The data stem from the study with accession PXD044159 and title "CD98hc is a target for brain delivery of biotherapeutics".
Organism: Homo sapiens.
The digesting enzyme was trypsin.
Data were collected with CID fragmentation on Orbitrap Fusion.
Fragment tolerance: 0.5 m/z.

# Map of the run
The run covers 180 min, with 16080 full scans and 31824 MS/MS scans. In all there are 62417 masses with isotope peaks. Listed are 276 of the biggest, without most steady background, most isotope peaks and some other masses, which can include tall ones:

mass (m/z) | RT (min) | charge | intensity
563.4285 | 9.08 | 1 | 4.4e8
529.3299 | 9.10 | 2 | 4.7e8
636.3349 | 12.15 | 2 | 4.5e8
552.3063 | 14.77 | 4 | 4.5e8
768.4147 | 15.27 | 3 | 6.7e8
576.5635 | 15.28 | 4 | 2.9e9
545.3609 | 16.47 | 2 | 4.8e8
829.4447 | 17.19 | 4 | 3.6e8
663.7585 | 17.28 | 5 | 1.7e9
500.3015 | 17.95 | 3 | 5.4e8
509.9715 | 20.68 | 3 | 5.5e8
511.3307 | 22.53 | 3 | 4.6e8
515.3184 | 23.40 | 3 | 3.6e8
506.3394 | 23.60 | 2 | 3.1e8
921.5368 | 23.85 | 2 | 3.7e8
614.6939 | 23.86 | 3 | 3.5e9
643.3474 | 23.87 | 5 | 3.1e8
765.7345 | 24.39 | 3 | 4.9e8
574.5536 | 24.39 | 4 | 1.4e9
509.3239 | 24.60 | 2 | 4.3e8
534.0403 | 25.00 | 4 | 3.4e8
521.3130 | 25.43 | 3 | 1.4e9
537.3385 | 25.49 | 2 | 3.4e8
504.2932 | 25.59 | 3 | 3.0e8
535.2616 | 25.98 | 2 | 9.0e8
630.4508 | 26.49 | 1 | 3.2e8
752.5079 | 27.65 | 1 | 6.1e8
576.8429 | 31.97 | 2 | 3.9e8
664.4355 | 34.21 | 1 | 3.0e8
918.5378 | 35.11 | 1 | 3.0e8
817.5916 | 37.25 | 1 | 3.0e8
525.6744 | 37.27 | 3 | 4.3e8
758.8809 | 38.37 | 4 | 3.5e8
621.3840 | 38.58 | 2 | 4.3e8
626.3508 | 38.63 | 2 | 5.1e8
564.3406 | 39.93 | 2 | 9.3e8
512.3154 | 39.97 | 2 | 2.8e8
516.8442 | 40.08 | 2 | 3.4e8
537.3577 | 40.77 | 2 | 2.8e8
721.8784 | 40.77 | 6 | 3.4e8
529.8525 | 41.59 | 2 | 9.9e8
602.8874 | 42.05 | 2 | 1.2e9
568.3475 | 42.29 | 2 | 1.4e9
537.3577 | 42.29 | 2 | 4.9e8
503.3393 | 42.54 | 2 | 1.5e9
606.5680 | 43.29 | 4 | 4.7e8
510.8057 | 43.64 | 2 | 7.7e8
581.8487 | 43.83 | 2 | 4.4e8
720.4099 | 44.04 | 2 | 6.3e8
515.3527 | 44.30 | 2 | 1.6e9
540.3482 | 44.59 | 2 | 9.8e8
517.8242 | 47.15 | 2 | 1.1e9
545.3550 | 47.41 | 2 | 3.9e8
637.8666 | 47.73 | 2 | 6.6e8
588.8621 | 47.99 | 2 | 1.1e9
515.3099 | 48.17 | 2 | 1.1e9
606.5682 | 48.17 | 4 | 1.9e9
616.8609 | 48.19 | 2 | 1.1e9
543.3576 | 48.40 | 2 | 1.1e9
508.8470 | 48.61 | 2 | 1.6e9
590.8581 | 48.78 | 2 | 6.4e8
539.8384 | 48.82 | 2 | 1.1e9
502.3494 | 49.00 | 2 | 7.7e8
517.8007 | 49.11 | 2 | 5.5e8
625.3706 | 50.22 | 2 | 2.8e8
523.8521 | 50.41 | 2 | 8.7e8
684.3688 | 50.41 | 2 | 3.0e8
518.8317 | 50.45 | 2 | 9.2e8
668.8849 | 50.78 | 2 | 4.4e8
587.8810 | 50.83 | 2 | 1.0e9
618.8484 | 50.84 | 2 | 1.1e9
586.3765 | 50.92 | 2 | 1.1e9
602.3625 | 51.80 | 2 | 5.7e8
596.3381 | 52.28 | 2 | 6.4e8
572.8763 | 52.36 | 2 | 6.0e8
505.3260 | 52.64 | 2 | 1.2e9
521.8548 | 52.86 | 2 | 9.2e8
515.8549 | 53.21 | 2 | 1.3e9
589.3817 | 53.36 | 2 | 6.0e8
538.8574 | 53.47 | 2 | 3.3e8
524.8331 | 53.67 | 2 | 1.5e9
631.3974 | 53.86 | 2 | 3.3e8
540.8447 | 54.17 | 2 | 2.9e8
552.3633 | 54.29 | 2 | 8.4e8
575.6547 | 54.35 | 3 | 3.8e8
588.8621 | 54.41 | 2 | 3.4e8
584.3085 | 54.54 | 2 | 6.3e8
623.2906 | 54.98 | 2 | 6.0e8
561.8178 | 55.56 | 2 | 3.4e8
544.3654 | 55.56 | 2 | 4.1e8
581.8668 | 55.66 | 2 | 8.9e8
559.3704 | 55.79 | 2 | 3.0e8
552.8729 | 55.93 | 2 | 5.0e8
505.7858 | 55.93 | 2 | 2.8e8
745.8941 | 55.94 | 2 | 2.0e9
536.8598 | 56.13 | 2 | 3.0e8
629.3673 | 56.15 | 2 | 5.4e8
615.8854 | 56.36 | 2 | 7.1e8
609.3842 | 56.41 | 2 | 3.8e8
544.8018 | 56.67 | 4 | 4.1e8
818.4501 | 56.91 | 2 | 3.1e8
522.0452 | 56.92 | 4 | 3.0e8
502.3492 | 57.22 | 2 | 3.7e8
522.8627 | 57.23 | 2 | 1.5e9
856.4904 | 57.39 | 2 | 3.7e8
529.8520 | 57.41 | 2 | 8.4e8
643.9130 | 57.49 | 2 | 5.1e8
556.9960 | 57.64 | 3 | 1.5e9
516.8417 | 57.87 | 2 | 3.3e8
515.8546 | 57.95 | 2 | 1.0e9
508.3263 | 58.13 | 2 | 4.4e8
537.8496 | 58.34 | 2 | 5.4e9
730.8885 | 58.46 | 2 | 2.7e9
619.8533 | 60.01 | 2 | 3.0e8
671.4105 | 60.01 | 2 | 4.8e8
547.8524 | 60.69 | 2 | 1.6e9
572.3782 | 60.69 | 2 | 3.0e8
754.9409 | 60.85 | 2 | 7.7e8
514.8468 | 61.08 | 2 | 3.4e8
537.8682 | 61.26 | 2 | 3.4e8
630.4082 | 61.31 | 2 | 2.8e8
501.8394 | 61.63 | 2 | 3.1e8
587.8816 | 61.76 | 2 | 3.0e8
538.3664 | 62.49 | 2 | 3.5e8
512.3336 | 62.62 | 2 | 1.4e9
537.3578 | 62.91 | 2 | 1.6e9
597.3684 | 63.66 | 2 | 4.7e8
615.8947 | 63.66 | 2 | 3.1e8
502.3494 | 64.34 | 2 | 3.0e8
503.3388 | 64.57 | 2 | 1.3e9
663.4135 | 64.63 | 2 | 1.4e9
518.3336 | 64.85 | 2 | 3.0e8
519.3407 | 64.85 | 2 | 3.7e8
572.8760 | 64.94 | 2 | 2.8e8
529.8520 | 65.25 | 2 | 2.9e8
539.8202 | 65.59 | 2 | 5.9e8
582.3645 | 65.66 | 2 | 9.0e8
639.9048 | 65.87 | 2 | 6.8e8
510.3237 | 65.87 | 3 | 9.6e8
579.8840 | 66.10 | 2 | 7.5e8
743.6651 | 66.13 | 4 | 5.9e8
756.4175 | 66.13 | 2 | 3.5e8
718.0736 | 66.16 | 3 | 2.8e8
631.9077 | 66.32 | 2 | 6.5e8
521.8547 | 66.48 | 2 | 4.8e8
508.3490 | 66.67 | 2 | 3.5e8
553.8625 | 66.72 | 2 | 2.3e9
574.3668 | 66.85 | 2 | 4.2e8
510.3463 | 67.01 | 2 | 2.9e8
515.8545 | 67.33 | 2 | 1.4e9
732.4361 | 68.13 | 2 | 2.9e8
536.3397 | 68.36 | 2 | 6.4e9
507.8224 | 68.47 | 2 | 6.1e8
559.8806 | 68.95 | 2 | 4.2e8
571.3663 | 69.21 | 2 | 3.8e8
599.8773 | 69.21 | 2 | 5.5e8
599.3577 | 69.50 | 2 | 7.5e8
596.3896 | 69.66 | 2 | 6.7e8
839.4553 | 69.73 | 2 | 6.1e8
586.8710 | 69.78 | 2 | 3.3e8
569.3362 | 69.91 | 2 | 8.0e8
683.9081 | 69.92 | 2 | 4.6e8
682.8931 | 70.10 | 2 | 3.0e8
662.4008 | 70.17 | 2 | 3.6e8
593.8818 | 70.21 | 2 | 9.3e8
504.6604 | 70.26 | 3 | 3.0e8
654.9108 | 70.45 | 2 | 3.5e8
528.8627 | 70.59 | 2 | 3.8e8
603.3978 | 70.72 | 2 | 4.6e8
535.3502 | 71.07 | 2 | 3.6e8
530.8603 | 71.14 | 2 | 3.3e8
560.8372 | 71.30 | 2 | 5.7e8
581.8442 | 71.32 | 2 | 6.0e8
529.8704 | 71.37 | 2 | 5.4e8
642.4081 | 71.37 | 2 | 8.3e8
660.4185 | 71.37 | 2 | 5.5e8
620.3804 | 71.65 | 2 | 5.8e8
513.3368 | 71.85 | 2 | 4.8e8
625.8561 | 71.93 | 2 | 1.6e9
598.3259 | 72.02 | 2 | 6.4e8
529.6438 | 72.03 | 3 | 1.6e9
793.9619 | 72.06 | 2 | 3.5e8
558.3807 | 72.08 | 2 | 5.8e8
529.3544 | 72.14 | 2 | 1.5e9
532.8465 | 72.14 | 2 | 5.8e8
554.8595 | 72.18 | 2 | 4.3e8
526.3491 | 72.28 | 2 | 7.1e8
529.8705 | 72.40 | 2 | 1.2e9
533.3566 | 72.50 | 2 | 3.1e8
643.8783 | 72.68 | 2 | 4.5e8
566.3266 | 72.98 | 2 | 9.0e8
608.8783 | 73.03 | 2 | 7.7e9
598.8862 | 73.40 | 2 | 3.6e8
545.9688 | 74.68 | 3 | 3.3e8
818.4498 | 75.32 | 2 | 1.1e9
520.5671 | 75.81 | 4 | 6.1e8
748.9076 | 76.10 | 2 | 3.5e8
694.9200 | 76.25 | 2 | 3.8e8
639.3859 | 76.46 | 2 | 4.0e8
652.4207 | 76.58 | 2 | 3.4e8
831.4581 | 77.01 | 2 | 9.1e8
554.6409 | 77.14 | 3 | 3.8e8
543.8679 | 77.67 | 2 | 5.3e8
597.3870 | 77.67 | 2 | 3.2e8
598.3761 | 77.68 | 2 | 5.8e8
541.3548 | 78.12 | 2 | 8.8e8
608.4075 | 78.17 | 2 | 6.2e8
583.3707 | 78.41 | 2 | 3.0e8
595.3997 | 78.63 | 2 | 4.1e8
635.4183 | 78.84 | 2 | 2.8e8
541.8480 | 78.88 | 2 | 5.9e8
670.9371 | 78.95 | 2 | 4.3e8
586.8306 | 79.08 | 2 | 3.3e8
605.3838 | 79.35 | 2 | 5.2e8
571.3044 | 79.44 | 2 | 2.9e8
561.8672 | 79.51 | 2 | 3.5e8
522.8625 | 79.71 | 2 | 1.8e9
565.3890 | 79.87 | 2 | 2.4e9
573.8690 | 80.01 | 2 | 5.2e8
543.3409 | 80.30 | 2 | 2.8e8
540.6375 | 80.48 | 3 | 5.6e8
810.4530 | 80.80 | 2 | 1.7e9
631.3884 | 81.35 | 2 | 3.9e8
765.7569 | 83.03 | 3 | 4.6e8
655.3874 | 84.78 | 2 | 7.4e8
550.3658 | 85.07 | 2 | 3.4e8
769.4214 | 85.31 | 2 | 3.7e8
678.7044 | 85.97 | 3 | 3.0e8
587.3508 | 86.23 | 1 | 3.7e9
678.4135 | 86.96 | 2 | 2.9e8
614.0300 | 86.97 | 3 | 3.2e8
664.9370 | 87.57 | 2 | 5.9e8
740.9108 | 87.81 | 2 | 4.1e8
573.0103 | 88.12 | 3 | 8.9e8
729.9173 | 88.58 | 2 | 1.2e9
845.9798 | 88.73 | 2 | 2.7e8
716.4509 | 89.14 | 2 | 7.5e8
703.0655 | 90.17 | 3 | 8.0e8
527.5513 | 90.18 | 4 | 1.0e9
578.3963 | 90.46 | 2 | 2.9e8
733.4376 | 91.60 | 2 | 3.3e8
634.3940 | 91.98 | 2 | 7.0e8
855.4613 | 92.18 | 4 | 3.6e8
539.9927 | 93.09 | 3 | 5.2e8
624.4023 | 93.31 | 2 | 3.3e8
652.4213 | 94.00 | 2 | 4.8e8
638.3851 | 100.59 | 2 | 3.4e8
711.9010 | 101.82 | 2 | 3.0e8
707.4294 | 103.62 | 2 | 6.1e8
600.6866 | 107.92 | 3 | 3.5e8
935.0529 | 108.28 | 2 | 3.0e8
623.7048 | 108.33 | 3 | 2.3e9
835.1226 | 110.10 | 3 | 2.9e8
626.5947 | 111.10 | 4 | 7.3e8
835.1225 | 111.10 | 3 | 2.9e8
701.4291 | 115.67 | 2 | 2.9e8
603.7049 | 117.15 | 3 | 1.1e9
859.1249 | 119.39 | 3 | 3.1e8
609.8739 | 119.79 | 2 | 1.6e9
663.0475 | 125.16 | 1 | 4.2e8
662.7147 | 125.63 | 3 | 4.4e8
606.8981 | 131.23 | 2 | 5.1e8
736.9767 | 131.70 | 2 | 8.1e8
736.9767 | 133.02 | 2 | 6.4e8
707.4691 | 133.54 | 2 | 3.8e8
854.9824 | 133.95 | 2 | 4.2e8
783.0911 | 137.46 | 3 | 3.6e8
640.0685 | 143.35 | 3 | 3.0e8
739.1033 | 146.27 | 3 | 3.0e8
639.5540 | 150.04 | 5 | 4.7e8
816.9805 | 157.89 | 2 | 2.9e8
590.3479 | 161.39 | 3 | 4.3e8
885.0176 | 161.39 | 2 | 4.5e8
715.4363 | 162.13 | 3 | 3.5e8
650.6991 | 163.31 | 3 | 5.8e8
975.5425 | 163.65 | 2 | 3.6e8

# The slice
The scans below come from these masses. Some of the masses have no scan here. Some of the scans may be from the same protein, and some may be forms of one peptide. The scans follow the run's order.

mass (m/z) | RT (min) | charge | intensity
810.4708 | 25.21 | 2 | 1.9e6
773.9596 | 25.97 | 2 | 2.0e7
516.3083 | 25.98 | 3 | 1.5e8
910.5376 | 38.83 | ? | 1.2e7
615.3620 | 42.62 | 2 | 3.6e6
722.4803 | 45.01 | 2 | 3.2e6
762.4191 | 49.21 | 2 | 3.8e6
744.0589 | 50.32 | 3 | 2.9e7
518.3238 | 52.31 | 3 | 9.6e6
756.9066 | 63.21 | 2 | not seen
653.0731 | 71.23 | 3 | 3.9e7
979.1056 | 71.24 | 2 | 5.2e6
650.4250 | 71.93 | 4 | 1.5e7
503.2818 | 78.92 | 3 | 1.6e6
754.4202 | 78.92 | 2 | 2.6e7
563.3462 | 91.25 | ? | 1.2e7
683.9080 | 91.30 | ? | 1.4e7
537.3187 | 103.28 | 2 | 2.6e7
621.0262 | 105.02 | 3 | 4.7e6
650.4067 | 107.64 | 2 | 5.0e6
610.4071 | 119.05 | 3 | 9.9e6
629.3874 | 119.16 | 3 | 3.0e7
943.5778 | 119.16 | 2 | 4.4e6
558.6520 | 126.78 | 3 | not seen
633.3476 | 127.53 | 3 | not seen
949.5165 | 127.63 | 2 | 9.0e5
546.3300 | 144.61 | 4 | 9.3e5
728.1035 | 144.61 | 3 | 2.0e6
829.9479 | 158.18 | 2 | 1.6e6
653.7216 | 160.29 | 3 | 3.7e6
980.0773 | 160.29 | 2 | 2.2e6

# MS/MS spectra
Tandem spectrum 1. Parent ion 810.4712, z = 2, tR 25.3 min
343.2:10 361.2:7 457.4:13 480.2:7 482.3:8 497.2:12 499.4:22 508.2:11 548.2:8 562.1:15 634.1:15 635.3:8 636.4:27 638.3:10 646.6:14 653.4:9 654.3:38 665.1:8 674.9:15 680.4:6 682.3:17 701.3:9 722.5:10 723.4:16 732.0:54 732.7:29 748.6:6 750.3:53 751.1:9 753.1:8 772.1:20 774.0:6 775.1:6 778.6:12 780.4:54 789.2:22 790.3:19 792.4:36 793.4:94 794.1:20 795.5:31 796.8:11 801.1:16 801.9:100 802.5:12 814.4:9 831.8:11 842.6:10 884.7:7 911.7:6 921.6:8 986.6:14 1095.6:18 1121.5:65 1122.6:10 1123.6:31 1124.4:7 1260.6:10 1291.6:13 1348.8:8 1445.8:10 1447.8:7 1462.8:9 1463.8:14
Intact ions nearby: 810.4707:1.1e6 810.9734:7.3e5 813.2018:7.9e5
Peak annotations: {"497.2": "y5", "1121.5": "y10", "343.2": "b1 +(tmt)-L", "499.4": "b2 +R", "986.6": "b6", "1123.6": "b7 +H", "1291.6": "b9 +PA", "646.6": "b9^2", "1348.8": "b10 +G", "674.9": "b10^2", "1445.8": "b11 +P", "723.4": "b11^2", "480.2": "y5-NH3", "482.3": "b2-NH3", "1095.6": "a7", "801.9": "p-H2O^2", "1122.6": "y10 M+1"}
Candidates:
1) (tmt)-LRPLYNHPAGPR | 99%
Protein: Mitochondrial pyruvate carrier 2 (MPC2, O95563)

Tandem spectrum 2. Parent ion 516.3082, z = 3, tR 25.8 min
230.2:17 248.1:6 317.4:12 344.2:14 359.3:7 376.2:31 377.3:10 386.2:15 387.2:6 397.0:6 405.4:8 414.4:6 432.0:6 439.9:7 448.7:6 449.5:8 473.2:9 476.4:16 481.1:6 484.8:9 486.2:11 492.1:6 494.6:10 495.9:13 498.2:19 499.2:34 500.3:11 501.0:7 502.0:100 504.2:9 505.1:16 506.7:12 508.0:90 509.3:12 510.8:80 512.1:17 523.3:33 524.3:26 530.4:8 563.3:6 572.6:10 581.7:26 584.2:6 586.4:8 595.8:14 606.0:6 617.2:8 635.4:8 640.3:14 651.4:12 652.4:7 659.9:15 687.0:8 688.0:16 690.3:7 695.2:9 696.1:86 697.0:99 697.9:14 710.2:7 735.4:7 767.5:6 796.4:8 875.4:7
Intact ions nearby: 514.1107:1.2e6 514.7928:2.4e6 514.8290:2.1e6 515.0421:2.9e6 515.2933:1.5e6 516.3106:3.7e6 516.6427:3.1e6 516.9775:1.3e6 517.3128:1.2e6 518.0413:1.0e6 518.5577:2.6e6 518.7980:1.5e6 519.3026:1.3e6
Peak annotations: {"376.2": "y1 +K(tmt)", "523.3": "y2 +F", "651.4": "y3 +Q", "484.8": "y7^2", "581.7": "y9^2 +PP", "386.2": "b1 +(tmt)-R", "405.4": "b6^2", "448.7": "b7^2 +S", "586.4": "b9^2 +QF", "359.3": "y1-NH3", "563.3": "b3-NH3", "377.3": "y1 M+1", "652.4": "y3 M+1"}
Candidates:
1) (tmt)-RPPTAGSQFK(tmt) | 95%
Protein: Unconventional myosin-Ib (MYO1B, O43795)

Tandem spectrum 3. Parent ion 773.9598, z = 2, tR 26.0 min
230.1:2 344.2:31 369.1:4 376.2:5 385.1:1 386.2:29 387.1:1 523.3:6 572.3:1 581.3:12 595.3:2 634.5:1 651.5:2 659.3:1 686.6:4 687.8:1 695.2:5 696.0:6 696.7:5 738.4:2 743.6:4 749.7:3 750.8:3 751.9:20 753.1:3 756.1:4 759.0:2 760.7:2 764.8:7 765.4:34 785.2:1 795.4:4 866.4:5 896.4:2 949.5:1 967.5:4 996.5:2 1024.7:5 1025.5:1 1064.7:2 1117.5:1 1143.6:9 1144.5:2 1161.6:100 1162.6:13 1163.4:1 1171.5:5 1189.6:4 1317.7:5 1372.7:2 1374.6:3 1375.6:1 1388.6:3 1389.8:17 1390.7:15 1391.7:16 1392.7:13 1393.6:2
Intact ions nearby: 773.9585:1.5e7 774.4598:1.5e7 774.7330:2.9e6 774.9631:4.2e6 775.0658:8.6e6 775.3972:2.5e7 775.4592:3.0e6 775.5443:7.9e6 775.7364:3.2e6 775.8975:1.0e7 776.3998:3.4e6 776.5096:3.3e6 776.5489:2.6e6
Same neutral mass as scan 2, in a different charge state and at about the same time. Shared peaks include that scan's b1, y1, y2 and y9^2.
Peak annotations: {"376.2": "y1 +K(tmt)", "523.3": "y2 +F", "738.4": "y4 +SQ", "795.4": "y5 +G", "866.4": "y6 +A", "967.5": "y7 +T", "1064.7": "y8 +P", "1161.6": "y9 +P", "581.3": "y9^2", "386.2": "b1 +(tmt)-R", "1024.7": "b8", "1171.5": "b9 +F", "949.5": "y7-H2O", "1143.6": "y9-H2O or a9", "387.1": "b1 M+1", "1025.5": "b8 M+1", "1162.6": "y9 M+1"}
Candidates:
1) (tmt)-RPPTAGSQFK(tmt) | 99%
Protein: Unconventional myosin-Ib (MYO1B, O43795)

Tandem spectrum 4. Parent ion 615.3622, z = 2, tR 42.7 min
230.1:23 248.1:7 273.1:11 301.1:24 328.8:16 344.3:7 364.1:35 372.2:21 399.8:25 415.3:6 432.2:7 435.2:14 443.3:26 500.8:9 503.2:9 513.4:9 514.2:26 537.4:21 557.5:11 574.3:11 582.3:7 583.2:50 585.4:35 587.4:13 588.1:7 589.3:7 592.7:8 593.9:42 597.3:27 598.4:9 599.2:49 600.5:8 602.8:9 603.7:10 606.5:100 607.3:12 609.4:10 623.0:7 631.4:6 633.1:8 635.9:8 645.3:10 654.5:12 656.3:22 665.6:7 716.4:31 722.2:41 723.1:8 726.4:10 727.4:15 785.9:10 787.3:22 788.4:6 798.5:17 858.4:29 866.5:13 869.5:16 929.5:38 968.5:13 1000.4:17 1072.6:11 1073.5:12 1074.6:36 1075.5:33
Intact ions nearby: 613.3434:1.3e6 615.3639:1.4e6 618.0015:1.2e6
Peak annotations: {"432.2": "y4", "503.2": "y5 +A", "574.3": "y6 +A", "645.3": "y7 +A", "716.4": "y8 +A", "787.3": "y9 +A", "858.4": "y10 +A", "929.5": "y11 +A", "301.1": "b1 +(tmt)-A", "372.2": "b2 +A", "443.3": "b3 +A", "514.2": "b4 +A", "585.4": "b5 +A", "656.3": "b6 +A", "727.4": "b7 +A", "798.5": "b8 +A", "869.5": "b9 +A", "968.5": "b10 +V", "273.1": "a1", "344.3": "a2", "606.5": "p-H2O^2", "788.4": "y9 M+1"}
Candidates:
1) (tmt)-AAAAAAAAAVSR | 99%
Protein: E3 ubiquitin-protein ligase ZFP91 (ZFP91, Q96JP5)

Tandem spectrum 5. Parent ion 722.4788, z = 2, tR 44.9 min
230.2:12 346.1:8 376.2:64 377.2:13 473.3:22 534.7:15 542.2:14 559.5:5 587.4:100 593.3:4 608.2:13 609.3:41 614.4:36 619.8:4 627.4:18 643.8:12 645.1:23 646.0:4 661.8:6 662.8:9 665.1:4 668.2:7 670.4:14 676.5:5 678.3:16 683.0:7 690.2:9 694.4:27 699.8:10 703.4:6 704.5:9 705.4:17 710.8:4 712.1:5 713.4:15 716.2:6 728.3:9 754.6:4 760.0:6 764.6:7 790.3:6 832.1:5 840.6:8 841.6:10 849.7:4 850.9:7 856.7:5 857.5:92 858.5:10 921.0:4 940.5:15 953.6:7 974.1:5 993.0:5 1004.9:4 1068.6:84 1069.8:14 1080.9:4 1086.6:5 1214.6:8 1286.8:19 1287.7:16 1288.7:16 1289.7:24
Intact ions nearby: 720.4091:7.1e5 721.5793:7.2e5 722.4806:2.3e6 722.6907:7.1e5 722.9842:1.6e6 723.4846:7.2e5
Peak annotations: {"376.2": "y1 +K(tmt)", "703.4": "y4 +VID", "857.5": "y6 +PG", "587.4": "b1 +(tmt)-K(tmt)", "840.6": "b4 +PGV", "953.6": "b5 +I", "1068.6": "b6 +D", "473.3": "y2-H2O", "559.5": "a1", "377.2": "y1 M+1", "858.5": "y6 M+1"}
Candidates:
1) (tmt)-K(tmt)PGVIDK(tmt) | 98%
Protein: Nuclear pore complex protein Nup93 (NUP93, Q8N1F7)

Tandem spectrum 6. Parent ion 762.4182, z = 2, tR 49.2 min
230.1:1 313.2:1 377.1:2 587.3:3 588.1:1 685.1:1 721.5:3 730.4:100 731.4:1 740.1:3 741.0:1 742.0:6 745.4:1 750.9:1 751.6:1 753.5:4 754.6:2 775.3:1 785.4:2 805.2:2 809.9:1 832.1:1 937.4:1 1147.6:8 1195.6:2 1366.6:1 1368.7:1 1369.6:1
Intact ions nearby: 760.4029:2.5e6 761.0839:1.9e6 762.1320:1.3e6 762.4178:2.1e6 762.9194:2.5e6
Peak annotations: {"587.3": "y4", "1147.6": "y9", "377.1": "b1 +(tmt)-M(ox)", "937.4": "b6", "753.5": "p-H2O^2", "588.1": "y4 M+1"}
Candidates:
1) (tmt)-M(ox)PFQTSPGGK(tmt) | 90%
Protein: Methyl-CpG-binding protein 2 (MECP2, P51608)

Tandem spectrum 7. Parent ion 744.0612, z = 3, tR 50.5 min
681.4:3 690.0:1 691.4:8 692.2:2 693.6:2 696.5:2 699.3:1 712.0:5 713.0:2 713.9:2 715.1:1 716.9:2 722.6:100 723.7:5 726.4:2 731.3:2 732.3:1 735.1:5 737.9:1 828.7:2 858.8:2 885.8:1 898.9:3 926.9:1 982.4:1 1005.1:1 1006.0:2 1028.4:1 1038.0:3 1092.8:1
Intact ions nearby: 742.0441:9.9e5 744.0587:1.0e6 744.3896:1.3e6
Peak annotations: no ion series assigned
Candidates: unidentified

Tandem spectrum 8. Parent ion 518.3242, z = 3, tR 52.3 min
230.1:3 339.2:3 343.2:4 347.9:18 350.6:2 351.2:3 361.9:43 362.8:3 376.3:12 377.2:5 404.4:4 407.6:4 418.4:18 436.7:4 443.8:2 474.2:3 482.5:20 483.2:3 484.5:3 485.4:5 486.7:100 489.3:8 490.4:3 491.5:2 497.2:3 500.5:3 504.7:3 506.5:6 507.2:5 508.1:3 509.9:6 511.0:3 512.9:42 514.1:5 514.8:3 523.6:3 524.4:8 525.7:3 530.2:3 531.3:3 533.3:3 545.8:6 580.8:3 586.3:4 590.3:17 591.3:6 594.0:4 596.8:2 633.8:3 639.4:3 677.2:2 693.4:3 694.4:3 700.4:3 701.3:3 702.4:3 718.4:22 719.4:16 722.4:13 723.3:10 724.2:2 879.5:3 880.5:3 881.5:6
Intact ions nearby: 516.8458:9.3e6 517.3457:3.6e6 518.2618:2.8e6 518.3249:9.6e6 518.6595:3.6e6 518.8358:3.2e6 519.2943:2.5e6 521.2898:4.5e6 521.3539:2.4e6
Peak annotations: {"376.3": "y1 +K(tmt)", "489.3": "y2 +L", "590.3": "y3 +T", "718.4": "y4 +Q", "343.2": "b1 +(tmt)-I", "722.4": "b4 +QNH", "361.9": "b4^2", "418.4": "b5^2 +I", "482.5": "b6^2 +Q", "490.4": "y2 M+1", "591.3": "y3 M+1"}
Candidates:
1) (tmt)-IQNHIQTLK(tmt) | 99%
Protein: Dystrophin (DMD, P11532)

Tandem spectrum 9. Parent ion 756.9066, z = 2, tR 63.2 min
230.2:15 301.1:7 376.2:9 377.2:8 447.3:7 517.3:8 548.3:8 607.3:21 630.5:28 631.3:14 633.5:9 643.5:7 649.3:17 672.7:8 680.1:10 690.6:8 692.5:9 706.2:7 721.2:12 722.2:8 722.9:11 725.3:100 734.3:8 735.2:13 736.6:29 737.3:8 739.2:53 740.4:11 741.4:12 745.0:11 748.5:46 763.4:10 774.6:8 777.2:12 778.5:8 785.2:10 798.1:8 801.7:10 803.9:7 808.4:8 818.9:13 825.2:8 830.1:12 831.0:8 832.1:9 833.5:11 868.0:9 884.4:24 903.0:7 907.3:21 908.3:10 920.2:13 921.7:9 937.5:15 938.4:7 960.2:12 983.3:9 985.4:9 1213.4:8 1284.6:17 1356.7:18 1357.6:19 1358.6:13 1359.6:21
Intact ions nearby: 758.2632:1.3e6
Peak annotations: {"376.2": "y1 +K(tmt)", "447.3": "y2 +A", "607.3": "y3 +C(cam)", "706.2": "y4 +V", "777.2": "y5 +A", "937.5": "y6 +C(cam)", "301.1": "b1 +(tmt)-A", "736.6": "b4 +FQC(cam)", "548.3": "a3", "938.4": "y6 M+1"}
Candidates:
1) (tmt)-AFQC(cam)AVC(cam)AK(tmt) | 90%
Protein: Zinc finger and BTB domain-containing protein 45 (ZBTB45, Q96K62)

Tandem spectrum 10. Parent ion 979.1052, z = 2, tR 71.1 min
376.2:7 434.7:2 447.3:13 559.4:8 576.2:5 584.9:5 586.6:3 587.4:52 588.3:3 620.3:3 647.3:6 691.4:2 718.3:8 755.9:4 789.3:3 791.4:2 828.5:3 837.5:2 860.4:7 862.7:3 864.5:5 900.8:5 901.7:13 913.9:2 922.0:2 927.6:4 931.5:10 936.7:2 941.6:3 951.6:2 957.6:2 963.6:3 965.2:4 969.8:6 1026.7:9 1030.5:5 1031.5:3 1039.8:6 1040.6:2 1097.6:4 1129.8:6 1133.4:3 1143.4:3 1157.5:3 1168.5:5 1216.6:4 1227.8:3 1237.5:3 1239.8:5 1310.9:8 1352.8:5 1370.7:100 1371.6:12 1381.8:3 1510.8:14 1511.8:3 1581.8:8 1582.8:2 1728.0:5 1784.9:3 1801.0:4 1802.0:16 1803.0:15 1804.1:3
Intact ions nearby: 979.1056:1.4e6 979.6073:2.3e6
Peak annotations: {"376.2": "y1 +K(tmt)", "447.3": "y2 +A", "576.2": "y3 +E", "647.3": "y4 +A", "718.3": "y5 +A", "789.3": "y6 +A", "860.4": "y7 +A", "931.5": "y8 +A", "1030.5": "y9 +V", "1216.6": "y11 +SV", "1370.7": "y13 +PG", "587.4": "b1 +(tmt)-K(tmt)", "828.5": "b4 +PGS", "927.6": "b5 +V", "1026.7": "b6 +V", "1097.6": "b7 +A", "1168.5": "b8 +A", "1239.8": "b9 +A", "1310.9": "b10 +A", "1381.8": "b11 +A", "1510.8": "b12 +E", "1581.8": "b13 +A", "1352.8": "y13-H2O", "559.4": "a1", "588.3": "b1 M+1", "1031.5": "y9 M+1", "1371.6": "y13 M+1", "1511.8": "b12 M+1", "1582.8": "b13 M+1"}
Candidates:
1) (tmt)-K(tmt)PGSVVAAAAAEAK(tmt) | 99%
Protein: Methyl-CpG-binding protein 2 (MECP2, P51608)

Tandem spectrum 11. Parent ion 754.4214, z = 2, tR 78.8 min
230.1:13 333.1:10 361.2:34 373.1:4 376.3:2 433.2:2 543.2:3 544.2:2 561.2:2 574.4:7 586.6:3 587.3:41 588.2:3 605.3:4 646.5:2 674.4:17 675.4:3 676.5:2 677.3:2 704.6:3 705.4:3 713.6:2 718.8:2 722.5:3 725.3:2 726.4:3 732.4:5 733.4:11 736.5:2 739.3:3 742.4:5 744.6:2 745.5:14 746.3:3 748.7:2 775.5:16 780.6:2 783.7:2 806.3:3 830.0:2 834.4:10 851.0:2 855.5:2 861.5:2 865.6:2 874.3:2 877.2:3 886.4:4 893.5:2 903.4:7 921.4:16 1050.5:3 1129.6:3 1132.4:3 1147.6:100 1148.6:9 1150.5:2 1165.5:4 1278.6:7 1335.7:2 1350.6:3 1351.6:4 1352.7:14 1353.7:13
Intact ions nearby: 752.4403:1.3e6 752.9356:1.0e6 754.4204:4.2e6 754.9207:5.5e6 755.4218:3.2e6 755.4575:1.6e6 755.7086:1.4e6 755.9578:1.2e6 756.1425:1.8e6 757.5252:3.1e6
Relative to scan 6, the neutral mass is about 15.99 Da lighter. The peaks in common include scan 6's y4 and y9. Shifted by that mass: that scan's b1 to 361.2, b6 to 921.4.
Peak annotations: {"376.3": "y1 +K(tmt)", "433.2": "y2 +G", "587.3": "y4 +PG", "674.4": "y5 +S", "775.5": "y6 +T", "1050.5": "y8 +FQ", "1147.6": "y9 +P", "574.4": "y9^2", "361.2": "b1 +(tmt)-M", "605.3": "b3 +PF", "733.4": "b4 +Q", "834.4": "b5 +T", "921.4": "b6 +S", "1132.4": "b9 +PGG", "886.4": "y7-NH3", "1129.6": "y9-H2O", "333.1": "a1", "745.5": "p-H2O^2", "675.4": "y5 M+1", "1148.6": "y9 M+1"}
Candidates:
1) (tmt)-MPFQTSPGGK(tmt) | 99%
Protein: Methyl-CpG-binding protein 2 (MECP2, P51608)

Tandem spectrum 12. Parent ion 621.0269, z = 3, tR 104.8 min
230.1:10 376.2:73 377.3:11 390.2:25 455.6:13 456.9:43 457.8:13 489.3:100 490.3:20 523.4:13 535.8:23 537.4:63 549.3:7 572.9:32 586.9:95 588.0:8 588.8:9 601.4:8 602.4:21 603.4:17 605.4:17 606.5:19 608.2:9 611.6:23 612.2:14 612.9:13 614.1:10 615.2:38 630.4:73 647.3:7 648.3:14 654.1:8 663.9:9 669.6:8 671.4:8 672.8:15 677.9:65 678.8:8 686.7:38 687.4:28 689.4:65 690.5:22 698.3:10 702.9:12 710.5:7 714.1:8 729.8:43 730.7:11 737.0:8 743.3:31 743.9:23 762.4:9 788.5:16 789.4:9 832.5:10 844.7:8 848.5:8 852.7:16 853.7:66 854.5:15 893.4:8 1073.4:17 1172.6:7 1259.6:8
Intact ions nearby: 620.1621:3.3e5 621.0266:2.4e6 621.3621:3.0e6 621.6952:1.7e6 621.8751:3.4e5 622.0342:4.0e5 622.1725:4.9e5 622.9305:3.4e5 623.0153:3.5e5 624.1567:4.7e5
Peak annotations: {"376.2": "y1 +K(tmt)", "489.3": "y2 +L", "602.4": "y3 +I", "689.4": "y4 +S", "788.5": "y5 +V", "606.5": "y8^2 +EMY", "390.2": "b4^2", "455.6": "b5^2 +M", "1073.4": "b6 +Y", "537.4": "b6^2", "1172.6": "b7 +V", "586.9": "b7^2", "1259.6": "b8 +S", "630.4": "b8^2", "686.7": "b9^2 +I", "743.3": "b10^2 +L", "671.4": "y4-H2O", "762.4": "b4-NH3", "893.4": "b5-NH3", "677.9": "b9-H2O^2", "615.2": "p-H2O^3", "377.3": "y1 M+1", "490.3": "y2 M+1", "690.5": "y4 M+1", "789.4": "y5 M+1"}
Candidates:
1) (tmt)-TRYEMYVSILK(tmt) | 99%
Protein: PH and SEC7 domain-containing protein 3 (PSD3, Q9NYI0)

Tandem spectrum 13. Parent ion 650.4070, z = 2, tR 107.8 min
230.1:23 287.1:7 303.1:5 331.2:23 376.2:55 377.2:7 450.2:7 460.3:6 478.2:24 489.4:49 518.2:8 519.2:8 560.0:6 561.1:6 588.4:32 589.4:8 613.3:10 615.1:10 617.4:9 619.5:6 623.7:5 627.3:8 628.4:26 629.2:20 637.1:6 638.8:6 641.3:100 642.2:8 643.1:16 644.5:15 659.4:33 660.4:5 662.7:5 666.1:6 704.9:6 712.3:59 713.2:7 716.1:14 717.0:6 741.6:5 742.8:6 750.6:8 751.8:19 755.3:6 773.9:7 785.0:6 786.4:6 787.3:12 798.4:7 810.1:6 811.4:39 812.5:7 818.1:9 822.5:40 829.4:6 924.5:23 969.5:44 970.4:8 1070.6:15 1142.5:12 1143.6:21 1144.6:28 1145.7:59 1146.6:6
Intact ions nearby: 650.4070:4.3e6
Peak annotations: {"376.2": "y1 +K(tmt)", "489.4": "y2 +L", "588.4": "y3 +V", "659.4": "y4 +A", "822.5": "y5 +Y", "969.5": "y6 +F", "331.2": "b1 +(tmt)-T", "478.2": "b2 +F", "712.3": "b4 +YA", "811.4": "b5 +V", "924.5": "b6 +L", "460.3": "b2-H2O", "303.1": "a1", "450.2": "a2", "613.3": "a3", "377.2": "y1 M+1", "589.4": "y3 M+1", "660.4": "y4 M+1", "713.2": "b4 M+1", "812.5": "b5 M+1", "970.4": "y6 M+1"}
Candidates:
1) (tmt)-TFYAVLK(tmt) | 99%
Protein: PH and SEC7 domain-containing protein 3 (PSD3, Q9NYI0)

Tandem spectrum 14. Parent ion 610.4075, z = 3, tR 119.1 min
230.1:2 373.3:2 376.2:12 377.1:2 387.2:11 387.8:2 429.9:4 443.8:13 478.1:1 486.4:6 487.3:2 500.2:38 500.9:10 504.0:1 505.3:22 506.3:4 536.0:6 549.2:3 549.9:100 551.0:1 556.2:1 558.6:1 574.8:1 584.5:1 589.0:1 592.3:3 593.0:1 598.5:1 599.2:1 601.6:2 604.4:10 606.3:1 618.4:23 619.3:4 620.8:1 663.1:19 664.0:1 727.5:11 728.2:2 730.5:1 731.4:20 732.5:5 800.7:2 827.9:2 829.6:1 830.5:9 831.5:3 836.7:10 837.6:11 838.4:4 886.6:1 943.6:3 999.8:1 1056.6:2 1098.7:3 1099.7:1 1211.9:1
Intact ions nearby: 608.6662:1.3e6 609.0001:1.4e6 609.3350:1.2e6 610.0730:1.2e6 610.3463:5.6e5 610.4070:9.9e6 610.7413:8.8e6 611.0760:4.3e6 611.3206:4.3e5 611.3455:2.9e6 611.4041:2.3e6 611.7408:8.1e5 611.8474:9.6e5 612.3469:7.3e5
Peak annotations: {"376.2": "y1 +K(tmt)", "505.3": "y2 +E", "618.4": "y3 +I", "731.4": "y4 +I", "830.5": "y5 +V", "943.6": "y6 +L", "387.2": "b3^2 +(tmt)-K(tmt)GE", "443.8": "b4^2 +I", "500.2": "b5^2 +L", "1098.7": "b6 +V", "549.9": "b6^2", "663.1": "b8^2 +II", "727.5": "b9^2 +E", "604.4": "p-H2O^3", "377.1": "y1 M+1", "506.3": "y2 M+1", "619.3": "y3 M+1", "732.5": "y4 M+1", "831.5": "y5 M+1", "1099.7": "b6 M+1"}
Candidates:
1) (tmt)-K(tmt)GEILVIIEK(tmt) | 90%

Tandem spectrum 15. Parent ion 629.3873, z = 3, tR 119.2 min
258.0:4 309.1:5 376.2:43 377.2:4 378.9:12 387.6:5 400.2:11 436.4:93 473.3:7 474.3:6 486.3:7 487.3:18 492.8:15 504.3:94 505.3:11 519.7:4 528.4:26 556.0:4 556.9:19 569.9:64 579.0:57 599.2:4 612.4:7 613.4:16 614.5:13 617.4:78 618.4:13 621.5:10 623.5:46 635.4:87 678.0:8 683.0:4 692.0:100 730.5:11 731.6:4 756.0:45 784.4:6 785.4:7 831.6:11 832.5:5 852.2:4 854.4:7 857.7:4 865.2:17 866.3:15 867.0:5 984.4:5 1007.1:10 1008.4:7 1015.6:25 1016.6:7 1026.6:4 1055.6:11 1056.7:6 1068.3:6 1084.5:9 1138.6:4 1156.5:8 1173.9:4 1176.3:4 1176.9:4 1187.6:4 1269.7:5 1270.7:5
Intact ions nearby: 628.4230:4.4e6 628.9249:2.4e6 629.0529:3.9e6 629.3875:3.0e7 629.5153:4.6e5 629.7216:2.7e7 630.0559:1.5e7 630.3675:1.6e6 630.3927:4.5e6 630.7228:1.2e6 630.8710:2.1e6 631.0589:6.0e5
Peak annotations: {"376.2": "y1 +K(tmt)", "504.3": "y2 +Q", "617.4": "y3 +I", "730.5": "y4 +L", "831.6": "y5 +T", "1015.6": "y7 +LA", "378.9": "b4^2", "436.4": "b5^2 +D", "984.4": "b6 +L", "492.8": "b6^2", "1055.6": "b7 +A", "528.4": "b7^2", "1156.5": "b8 +T", "579.0": "b8^2", "1269.7": "b9 +L", "635.4": "b9^2", "692.0": "b10^2 +I", "756.0": "b11^2 +Q", "487.3": "y2-NH3", "556.9": "y8-H2O^2", "621.5": "y9-H2O^2", "678.0": "y10-H2O^2", "854.4": "b5-NH3", "569.9": "b8-H2O^2", "683.0": "b10-H2O^2", "623.5": "p-H2O^3", "377.2": "y1 M+1", "505.3": "y2 M+1", "618.4": "y3 M+1", "731.6": "y4 M+1", "832.5": "y5 M+1", "1016.6": "y7 M+1", "1056.7": "b7 M+1"}
Candidates:
1) (tmt)-QRLEDLATLIQK(tmt) | 99%
Protein: Unconventional myosin-Ib (MYO1B, O43795)

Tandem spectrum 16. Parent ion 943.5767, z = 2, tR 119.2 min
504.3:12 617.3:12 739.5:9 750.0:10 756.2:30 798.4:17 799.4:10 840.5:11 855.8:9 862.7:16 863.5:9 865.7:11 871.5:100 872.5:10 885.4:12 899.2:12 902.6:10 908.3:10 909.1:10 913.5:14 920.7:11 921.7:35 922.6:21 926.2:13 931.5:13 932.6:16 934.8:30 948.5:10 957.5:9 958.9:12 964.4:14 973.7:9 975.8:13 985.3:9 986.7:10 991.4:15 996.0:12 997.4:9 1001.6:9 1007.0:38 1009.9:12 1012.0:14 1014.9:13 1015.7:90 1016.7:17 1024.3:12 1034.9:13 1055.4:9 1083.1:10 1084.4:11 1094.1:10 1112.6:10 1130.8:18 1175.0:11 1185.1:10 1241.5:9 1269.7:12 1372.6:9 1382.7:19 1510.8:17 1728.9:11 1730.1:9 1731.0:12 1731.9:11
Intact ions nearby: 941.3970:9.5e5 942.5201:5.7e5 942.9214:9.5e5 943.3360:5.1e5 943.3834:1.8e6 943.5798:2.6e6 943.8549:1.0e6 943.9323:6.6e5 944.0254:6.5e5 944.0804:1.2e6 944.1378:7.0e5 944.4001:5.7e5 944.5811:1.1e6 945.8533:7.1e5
The same neutral mass as scan 15, at another charge and at about the same time. Shared peaks include scan 15's b7, b9, y2, y3 and y7.
Peak annotations: {"504.3": "y2 +QK(tmt)", "617.3": "y3 +I", "902.6": "y6 +ATL", "1015.7": "y7 +L", "1130.8": "y8 +D", "1372.6": "y10 +LE", "871.5": "b5", "1055.4": "b7 +LA", "1269.7": "b9 +TL", "1382.7": "b10 +I", "1510.8": "b11 +Q", "1112.6": "y8-H2O", "739.5": "b4-NH3", "934.8": "p-H2O^2", "872.5": "b5 M+1", "1016.7": "y7 M+1"}
Candidates:
1) (tmt)-QRLEDLATLIQK(tmt) | 99%
Protein: Unconventional myosin-Ib (MYO1B, O43795)

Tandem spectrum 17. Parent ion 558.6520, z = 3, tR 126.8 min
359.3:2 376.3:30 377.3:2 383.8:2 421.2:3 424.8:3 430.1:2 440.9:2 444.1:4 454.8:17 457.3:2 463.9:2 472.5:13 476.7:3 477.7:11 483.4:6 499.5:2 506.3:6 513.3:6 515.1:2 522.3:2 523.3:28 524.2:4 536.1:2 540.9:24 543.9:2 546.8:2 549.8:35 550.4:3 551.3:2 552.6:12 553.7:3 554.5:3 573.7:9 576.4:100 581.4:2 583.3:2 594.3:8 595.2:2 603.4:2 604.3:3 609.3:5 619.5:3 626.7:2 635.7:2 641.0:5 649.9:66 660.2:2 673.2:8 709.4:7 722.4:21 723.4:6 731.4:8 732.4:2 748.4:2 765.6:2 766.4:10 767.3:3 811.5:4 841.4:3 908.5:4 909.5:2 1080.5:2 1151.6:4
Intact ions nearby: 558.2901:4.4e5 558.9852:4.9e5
Peak annotations: {"376.3": "y1 +K(tmt)", "523.3": "y2 +F", "594.3": "y3 +A", "709.4": "y4 +D", "766.4": "y5 +G", "383.8": "y5^2", "476.7": "y6^2 +W", "609.3": "b5", "722.4": "b6 +L", "908.5": "b7 +W", "454.8": "b7^2", "483.4": "b8^2 +G", "540.9": "b9^2 +D", "1151.6": "b10 +A", "649.9": "b11^2 +F", "359.3": "y1-NH3", "506.3": "y2-NH3", "748.4": "y5-H2O", "576.4": "b10^2 or y3-H2O", "552.6": "p-H2O^3", "377.3": "y1 M+1", "524.2": "y2 M+1", "595.2": "y3 M+1", "723.4": "b6 M+1", "767.3": "y5 M+1", "909.5": "b7 M+1"}
Candidates:
1) (tmt)-PGGPALWGDAFK(tmt) | 99%
Protein: Protein NipSnap homolog 3A (NIPSNAP3A, Q9UFN0)

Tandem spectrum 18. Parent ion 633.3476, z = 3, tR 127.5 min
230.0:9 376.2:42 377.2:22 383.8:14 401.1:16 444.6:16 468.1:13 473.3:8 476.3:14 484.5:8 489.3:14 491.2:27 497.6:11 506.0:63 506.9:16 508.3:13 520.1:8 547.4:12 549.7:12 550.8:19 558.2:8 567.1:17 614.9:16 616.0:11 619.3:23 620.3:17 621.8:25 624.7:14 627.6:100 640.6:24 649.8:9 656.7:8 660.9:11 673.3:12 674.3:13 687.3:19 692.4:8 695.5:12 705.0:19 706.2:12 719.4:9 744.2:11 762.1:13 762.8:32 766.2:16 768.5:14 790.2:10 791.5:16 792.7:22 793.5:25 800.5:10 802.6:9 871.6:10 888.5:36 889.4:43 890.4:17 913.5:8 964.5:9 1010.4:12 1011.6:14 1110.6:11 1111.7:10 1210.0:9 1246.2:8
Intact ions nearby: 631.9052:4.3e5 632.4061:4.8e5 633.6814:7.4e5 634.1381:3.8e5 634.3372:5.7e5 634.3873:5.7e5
Peak annotations: {"376.2": "y1 +K(tmt)", "491.2": "y2 +D", "619.3": "y3 +Q", "383.8": "y4^2 +F", "913.5": "y5 +F", "1010.4": "y6 +P", "506.0": "y6^2", "549.7": "y7^2 +S", "489.3": "b2 +(tmt)-C(cam)V", "673.3": "b4 +LA", "401.1": "b6^2 +AG", "888.5": "b7 +S", "444.6": "b7^2", "762.1": "b12^2", "627.6": "p-H2O^3"}
Candidates:
1) (tmt)-C(cam)VLAAGSPFFQDK(tmt) | 99%
Protein: Zinc finger and BTB domain-containing protein 45 (ZBTB45, Q96K62) (or a close relative)

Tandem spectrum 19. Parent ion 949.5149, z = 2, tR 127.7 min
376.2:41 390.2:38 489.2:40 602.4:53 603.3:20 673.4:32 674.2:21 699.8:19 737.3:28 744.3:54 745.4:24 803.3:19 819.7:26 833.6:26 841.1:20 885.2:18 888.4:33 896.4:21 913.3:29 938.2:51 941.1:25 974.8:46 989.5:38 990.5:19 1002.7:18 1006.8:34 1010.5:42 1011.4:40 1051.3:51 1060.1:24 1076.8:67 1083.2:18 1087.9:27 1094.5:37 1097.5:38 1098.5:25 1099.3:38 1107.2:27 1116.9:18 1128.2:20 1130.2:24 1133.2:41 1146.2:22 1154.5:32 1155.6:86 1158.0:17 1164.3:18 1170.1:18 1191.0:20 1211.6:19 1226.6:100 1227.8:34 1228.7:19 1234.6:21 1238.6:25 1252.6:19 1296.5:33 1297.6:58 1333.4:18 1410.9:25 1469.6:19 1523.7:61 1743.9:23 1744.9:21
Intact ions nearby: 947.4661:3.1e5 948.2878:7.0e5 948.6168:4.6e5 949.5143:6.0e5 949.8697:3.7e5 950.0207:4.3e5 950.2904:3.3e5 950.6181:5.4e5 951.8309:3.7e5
Same neutral mass as scan 18, in a different charge state and at about the same time. The peaks in common include scan 18's b2, b4, b7, y1, y5 and y6.
Peak annotations: {"376.2": "y1 +K(tmt)", "913.3": "y5", "1010.5": "y6 +P", "1097.5": "y7 +S", "1154.5": "y8 +G", "1296.5": "y10 +AA", "390.2": "b1 +(tmt)-C(cam)", "489.2": "b2 +V", "602.4": "b3 +L", "673.4": "b4 +A", "744.3": "b5 +A", "888.4": "b7 +GS", "896.4": "y5-NH3", "603.3": "b3 M+1", "745.4": "b5 M+1", "1098.5": "y7 M+1"}
Candidates:
1) (tmt)-C(cam)VLAAGSPFFQDK(tmt) | 99%
Protein: Zinc finger and BTB domain-containing protein 45 (ZBTB45, Q96K62) (or a close relative)

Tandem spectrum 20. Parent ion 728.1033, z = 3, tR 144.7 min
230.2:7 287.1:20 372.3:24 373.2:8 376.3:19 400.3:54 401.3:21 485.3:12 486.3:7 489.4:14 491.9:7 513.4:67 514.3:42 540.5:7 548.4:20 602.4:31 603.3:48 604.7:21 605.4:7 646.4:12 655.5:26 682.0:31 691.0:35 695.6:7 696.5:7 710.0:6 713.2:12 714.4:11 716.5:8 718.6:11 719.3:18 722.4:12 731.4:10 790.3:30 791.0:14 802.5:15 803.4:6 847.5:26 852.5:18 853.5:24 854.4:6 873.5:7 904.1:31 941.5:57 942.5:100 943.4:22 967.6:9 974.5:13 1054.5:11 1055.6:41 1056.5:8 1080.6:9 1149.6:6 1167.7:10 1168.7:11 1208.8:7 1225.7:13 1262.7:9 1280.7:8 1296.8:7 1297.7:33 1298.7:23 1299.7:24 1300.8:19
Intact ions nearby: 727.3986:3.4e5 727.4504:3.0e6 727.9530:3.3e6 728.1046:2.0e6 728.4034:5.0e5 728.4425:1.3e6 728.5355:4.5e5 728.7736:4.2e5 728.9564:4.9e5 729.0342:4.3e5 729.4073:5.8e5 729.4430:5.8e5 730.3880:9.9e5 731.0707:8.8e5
Peak annotations: {"376.3": "y1 +K(tmt)", "489.4": "y2 +L", "603.3": "y3 +N", "731.4": "y4 +Q", "802.5": "y5 +A", "873.5": "y6 +A", "974.5": "y7 +T", "853.5": "b5", "491.9": "b6^2 +E", "548.4": "b7^2 +L", "1208.8": "b8 +I", "604.7": "b8^2", "655.5": "b9^2 +T", "691.0": "b10^2 +A", "790.3": "b12^2 +AQ", "847.5": "b13^2 +N", "904.1": "b14^2 +L", "646.4": "b9-H2O^2", "682.0": "b10-H2O^2", "722.4": "p-H2O^3", "803.4": "y5 M+1", "854.4": "b5 M+1"}
Candidates:
1) (tmt)-RPQLEELITAAQNLK(tmt) | 99%
Protein: Dystrophin (DMD, P11532)

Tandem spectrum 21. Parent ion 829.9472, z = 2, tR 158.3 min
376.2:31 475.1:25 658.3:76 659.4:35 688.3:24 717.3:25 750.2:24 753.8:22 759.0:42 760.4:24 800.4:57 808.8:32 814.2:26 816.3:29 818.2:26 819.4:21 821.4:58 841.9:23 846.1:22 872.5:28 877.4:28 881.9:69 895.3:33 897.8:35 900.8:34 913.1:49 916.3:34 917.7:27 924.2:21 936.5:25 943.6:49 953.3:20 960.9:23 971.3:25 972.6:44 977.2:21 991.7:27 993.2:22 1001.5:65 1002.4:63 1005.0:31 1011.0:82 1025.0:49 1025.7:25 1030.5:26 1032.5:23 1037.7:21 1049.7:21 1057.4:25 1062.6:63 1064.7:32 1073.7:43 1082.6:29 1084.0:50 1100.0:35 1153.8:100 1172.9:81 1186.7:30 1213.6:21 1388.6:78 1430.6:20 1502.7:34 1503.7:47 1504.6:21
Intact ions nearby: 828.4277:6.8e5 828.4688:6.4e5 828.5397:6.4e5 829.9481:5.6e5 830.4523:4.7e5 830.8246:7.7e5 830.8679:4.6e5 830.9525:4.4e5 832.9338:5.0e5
Peak annotations: {"658.3": "y5", "971.3": "y8 +ALE", "688.3": "b4", "872.5": "b6 +AL", "1001.5": "b7 +E", "1082.6": "y9-NH3", "659.4": "y5 M+1"}
Candidates:
1) (tmt)-GC(cam)IQALESWLPR | 90%
Protein: Tetraspanin-14 (TSPAN14, Q8NG11)

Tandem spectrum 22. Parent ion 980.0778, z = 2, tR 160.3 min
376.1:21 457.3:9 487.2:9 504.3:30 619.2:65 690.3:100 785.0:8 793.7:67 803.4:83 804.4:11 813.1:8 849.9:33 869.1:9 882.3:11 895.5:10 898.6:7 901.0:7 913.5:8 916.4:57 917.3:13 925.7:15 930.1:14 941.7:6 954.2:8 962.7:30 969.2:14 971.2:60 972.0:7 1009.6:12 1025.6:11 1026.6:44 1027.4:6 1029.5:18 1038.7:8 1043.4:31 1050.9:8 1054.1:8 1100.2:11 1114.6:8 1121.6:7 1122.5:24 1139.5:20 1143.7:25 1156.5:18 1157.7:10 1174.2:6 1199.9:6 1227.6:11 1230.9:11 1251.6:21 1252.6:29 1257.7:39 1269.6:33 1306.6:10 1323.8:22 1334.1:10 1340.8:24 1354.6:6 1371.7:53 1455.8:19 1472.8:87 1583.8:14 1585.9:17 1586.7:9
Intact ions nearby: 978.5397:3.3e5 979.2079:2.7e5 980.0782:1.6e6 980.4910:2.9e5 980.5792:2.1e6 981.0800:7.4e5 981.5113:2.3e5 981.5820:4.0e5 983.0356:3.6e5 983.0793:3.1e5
Peak annotations: {"376.1": "y1 +K(tmt)", "504.3": "y2 +Q", "619.2": "y3 +D", "690.3": "y4 +A", "803.4": "y5 +L", "916.4": "y6 +L", "1029.5": "y7 +L", "1143.7": "y8 +N", "1257.7": "y9 +N", "1371.7": "y10 +N", "1472.8": "y11 +T", "1585.9": "y12 +L", "793.7": "y12^2", "849.9": "y13^2 +L", "487.2": "b4", "1043.4": "b9", "1156.5": "b10 +L", "1269.6": "b11 +L", "1340.8": "b12 +A", "1455.8": "b13 +D", "1583.8": "b14 +Q", "898.6": "y6-H2O", "1354.6": "y10-NH3", "913.5": "b8-NH3", "1139.5": "b10-NH3", "1252.6": "b11-NH3", "971.2": "p-H2O^2", "804.4": "y5 M+1", "917.3": "y6 M+1", "1157.7": "b10 M+1", "1586.7": "y12 M+1"}
Candidates:
1) IFLLTNNNLLLADQK(tmt) | 99%
Protein: Unconventional myosin-Ib (MYO1B, O43795)

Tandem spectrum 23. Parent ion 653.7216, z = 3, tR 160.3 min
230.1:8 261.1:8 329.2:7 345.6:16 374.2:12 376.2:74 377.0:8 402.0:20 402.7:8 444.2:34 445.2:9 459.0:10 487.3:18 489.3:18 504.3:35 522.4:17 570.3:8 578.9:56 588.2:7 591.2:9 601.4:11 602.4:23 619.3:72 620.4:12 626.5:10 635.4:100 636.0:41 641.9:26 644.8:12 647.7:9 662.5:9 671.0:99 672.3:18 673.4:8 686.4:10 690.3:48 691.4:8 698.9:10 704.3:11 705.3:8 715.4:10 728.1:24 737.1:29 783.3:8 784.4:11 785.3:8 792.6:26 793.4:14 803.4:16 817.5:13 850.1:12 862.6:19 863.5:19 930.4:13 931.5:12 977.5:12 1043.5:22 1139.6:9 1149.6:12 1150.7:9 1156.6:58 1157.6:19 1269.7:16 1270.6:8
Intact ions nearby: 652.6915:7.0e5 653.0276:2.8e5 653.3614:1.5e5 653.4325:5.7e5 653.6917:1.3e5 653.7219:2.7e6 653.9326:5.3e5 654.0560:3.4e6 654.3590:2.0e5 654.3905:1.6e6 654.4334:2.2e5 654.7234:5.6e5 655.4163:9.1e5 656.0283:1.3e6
The same neutral mass as scan 22, in a different charge state and at about the same time. Recurring here: scan 22's b10, b11, y1, y2, y3, y4, y5 and y13^2.
Peak annotations: {"376.2": "y1 +K(tmt)", "504.3": "y2 +Q", "619.3": "y3 +D", "690.3": "y4 +A", "803.4": "y5 +L", "402.7": "y5^2", "686.4": "y10^2", "737.1": "y11^2 +T", "850.1": "y13^2 +LL", "261.1": "b2 +IF", "374.2": "b3 +L", "487.3": "b4 +L", "588.2": "b5 +T", "930.4": "b8 +NNN", "1043.5": "b9 +L", "522.4": "b9^2", "1156.6": "b10 +L", "578.9": "b10^2", "1269.7": "b11 +L", "635.4": "b11^2", "671.0": "b12^2 +A", "792.6": "b14^2 +DQ", "672.3": "y4-H2O", "1139.6": "b10-NH3", "626.5": "b11-H2O^2", "783.3": "b14-H2O^2", "647.7": "p-H2O^3", "377.0": "y1 M+1", "620.4": "y3 M+1", "691.4": "y4 M+1", "1157.6": "b10 M+1", "1270.6": "b11 M+1"}
Candidates:
1) IFLLTNNNLLLADQK(tmt) | 99%
Protein: Unconventional myosin-Ib (MYO1B, O43795)

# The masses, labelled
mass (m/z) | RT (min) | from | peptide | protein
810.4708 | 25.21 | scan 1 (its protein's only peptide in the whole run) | (tmt)-LRPLYNHPAGPR | MPC2 (rests on one peptide)
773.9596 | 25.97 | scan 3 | (tmt)-RPPTAGSQFK(tmt) | MYO1B
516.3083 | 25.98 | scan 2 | (tmt)-RPPTAGSQFK(tmt) | MYO1B
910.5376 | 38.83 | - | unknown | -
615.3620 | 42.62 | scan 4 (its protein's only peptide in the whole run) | (tmt)-AAAAAAAAAVSR | ZFP91 (rests on one peptide)
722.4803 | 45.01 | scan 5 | (tmt)-K(tmt)PGVIDK(tmt) | NUP93
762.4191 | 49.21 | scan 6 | (tmt)-M(ox)PFQTSPGGK(tmt) | MECP2
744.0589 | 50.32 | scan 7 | unknown | -
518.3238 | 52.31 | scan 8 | (tmt)-IQNHIQTLK(tmt) | DMD
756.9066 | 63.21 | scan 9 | (tmt)-AFQC(cam)AVC(cam)AK(tmt) | ZBTB45
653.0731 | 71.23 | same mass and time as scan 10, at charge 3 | (tmt)-K(tmt)PGSVVAAAAAEAK(tmt) | MECP2
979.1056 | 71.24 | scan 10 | (tmt)-K(tmt)PGSVVAAAAAEAK(tmt) | MECP2
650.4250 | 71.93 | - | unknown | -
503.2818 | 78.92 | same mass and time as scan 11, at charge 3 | (tmt)-MPFQTSPGGK(tmt) | MECP2
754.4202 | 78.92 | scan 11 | (tmt)-MPFQTSPGGK(tmt) | MECP2
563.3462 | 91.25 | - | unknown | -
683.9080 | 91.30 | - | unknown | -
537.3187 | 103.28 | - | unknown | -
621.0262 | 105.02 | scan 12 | (tmt)-TRYEMYVSILK(tmt) | PSD3
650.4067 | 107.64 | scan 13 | (tmt)-TFYAVLK(tmt) | PSD3
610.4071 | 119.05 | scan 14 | (tmt)-K(tmt)GEILVIIEK(tmt) | -
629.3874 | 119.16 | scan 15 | (tmt)-QRLEDLATLIQK(tmt) | MYO1B
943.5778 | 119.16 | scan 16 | (tmt)-QRLEDLATLIQK(tmt) | MYO1B
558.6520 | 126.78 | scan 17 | (tmt)-PGGPALWGDAFK(tmt) | NIPSNAP3A
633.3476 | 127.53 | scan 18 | (tmt)-C(cam)VLAAGSPFFQDK(tmt) | ZBTB45 (or a close relative)
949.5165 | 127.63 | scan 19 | (tmt)-C(cam)VLAAGSPFFQDK(tmt) | ZBTB45 (or a close relative)
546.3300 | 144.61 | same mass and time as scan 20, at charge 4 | (tmt)-RPQLEELITAAQNLK(tmt) | DMD
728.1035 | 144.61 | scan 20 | (tmt)-RPQLEELITAAQNLK(tmt) | DMD
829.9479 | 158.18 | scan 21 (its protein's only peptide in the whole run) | (tmt)-GC(cam)IQALESWLPR | TSPAN14 (rests on one peptide)
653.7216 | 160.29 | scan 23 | IFLLTNNNLLLADQK(tmt) | MYO1B
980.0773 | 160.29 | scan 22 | IFLLTNNNLLLADQK(tmt) | MYO1B

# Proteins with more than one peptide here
- Scans 2, 3, 15, 16, 22 and 23: 3 peptides of Unconventional myosin-Ib (MYO1B, O43795). These scans cover residues 566-575, 702-713 and 1007-1021 of its 1136 residues.
- Scans 6, 10 and 11: 2 peptides of Methyl-CpG-binding protein 2 (MECP2, P51608). These scans cover residues 224-233 and 271-284 of its 486 residues.
- Scans 8 and 20: 2 peptides of Dystrophin (DMD, P11532). These scans cover residues 1053-1061 and 2524-2538 of its 3685 residues.
- Scans 9, 18 and 19: 2 peptides of Zinc finger and BTB domain-containing protein 45 (ZBTB45, Q96K62). These scans cover residues 49-61 and 458-466 of its 511 residues. 1 of the peptides could also come from a close relative.
- Scans 12 and 13: 2 peptides of PH and SEC7 domain-containing protein 3 (PSD3, Q9NYI0). These scans cover residues 814-820 and 979-989 of its 1048 residues.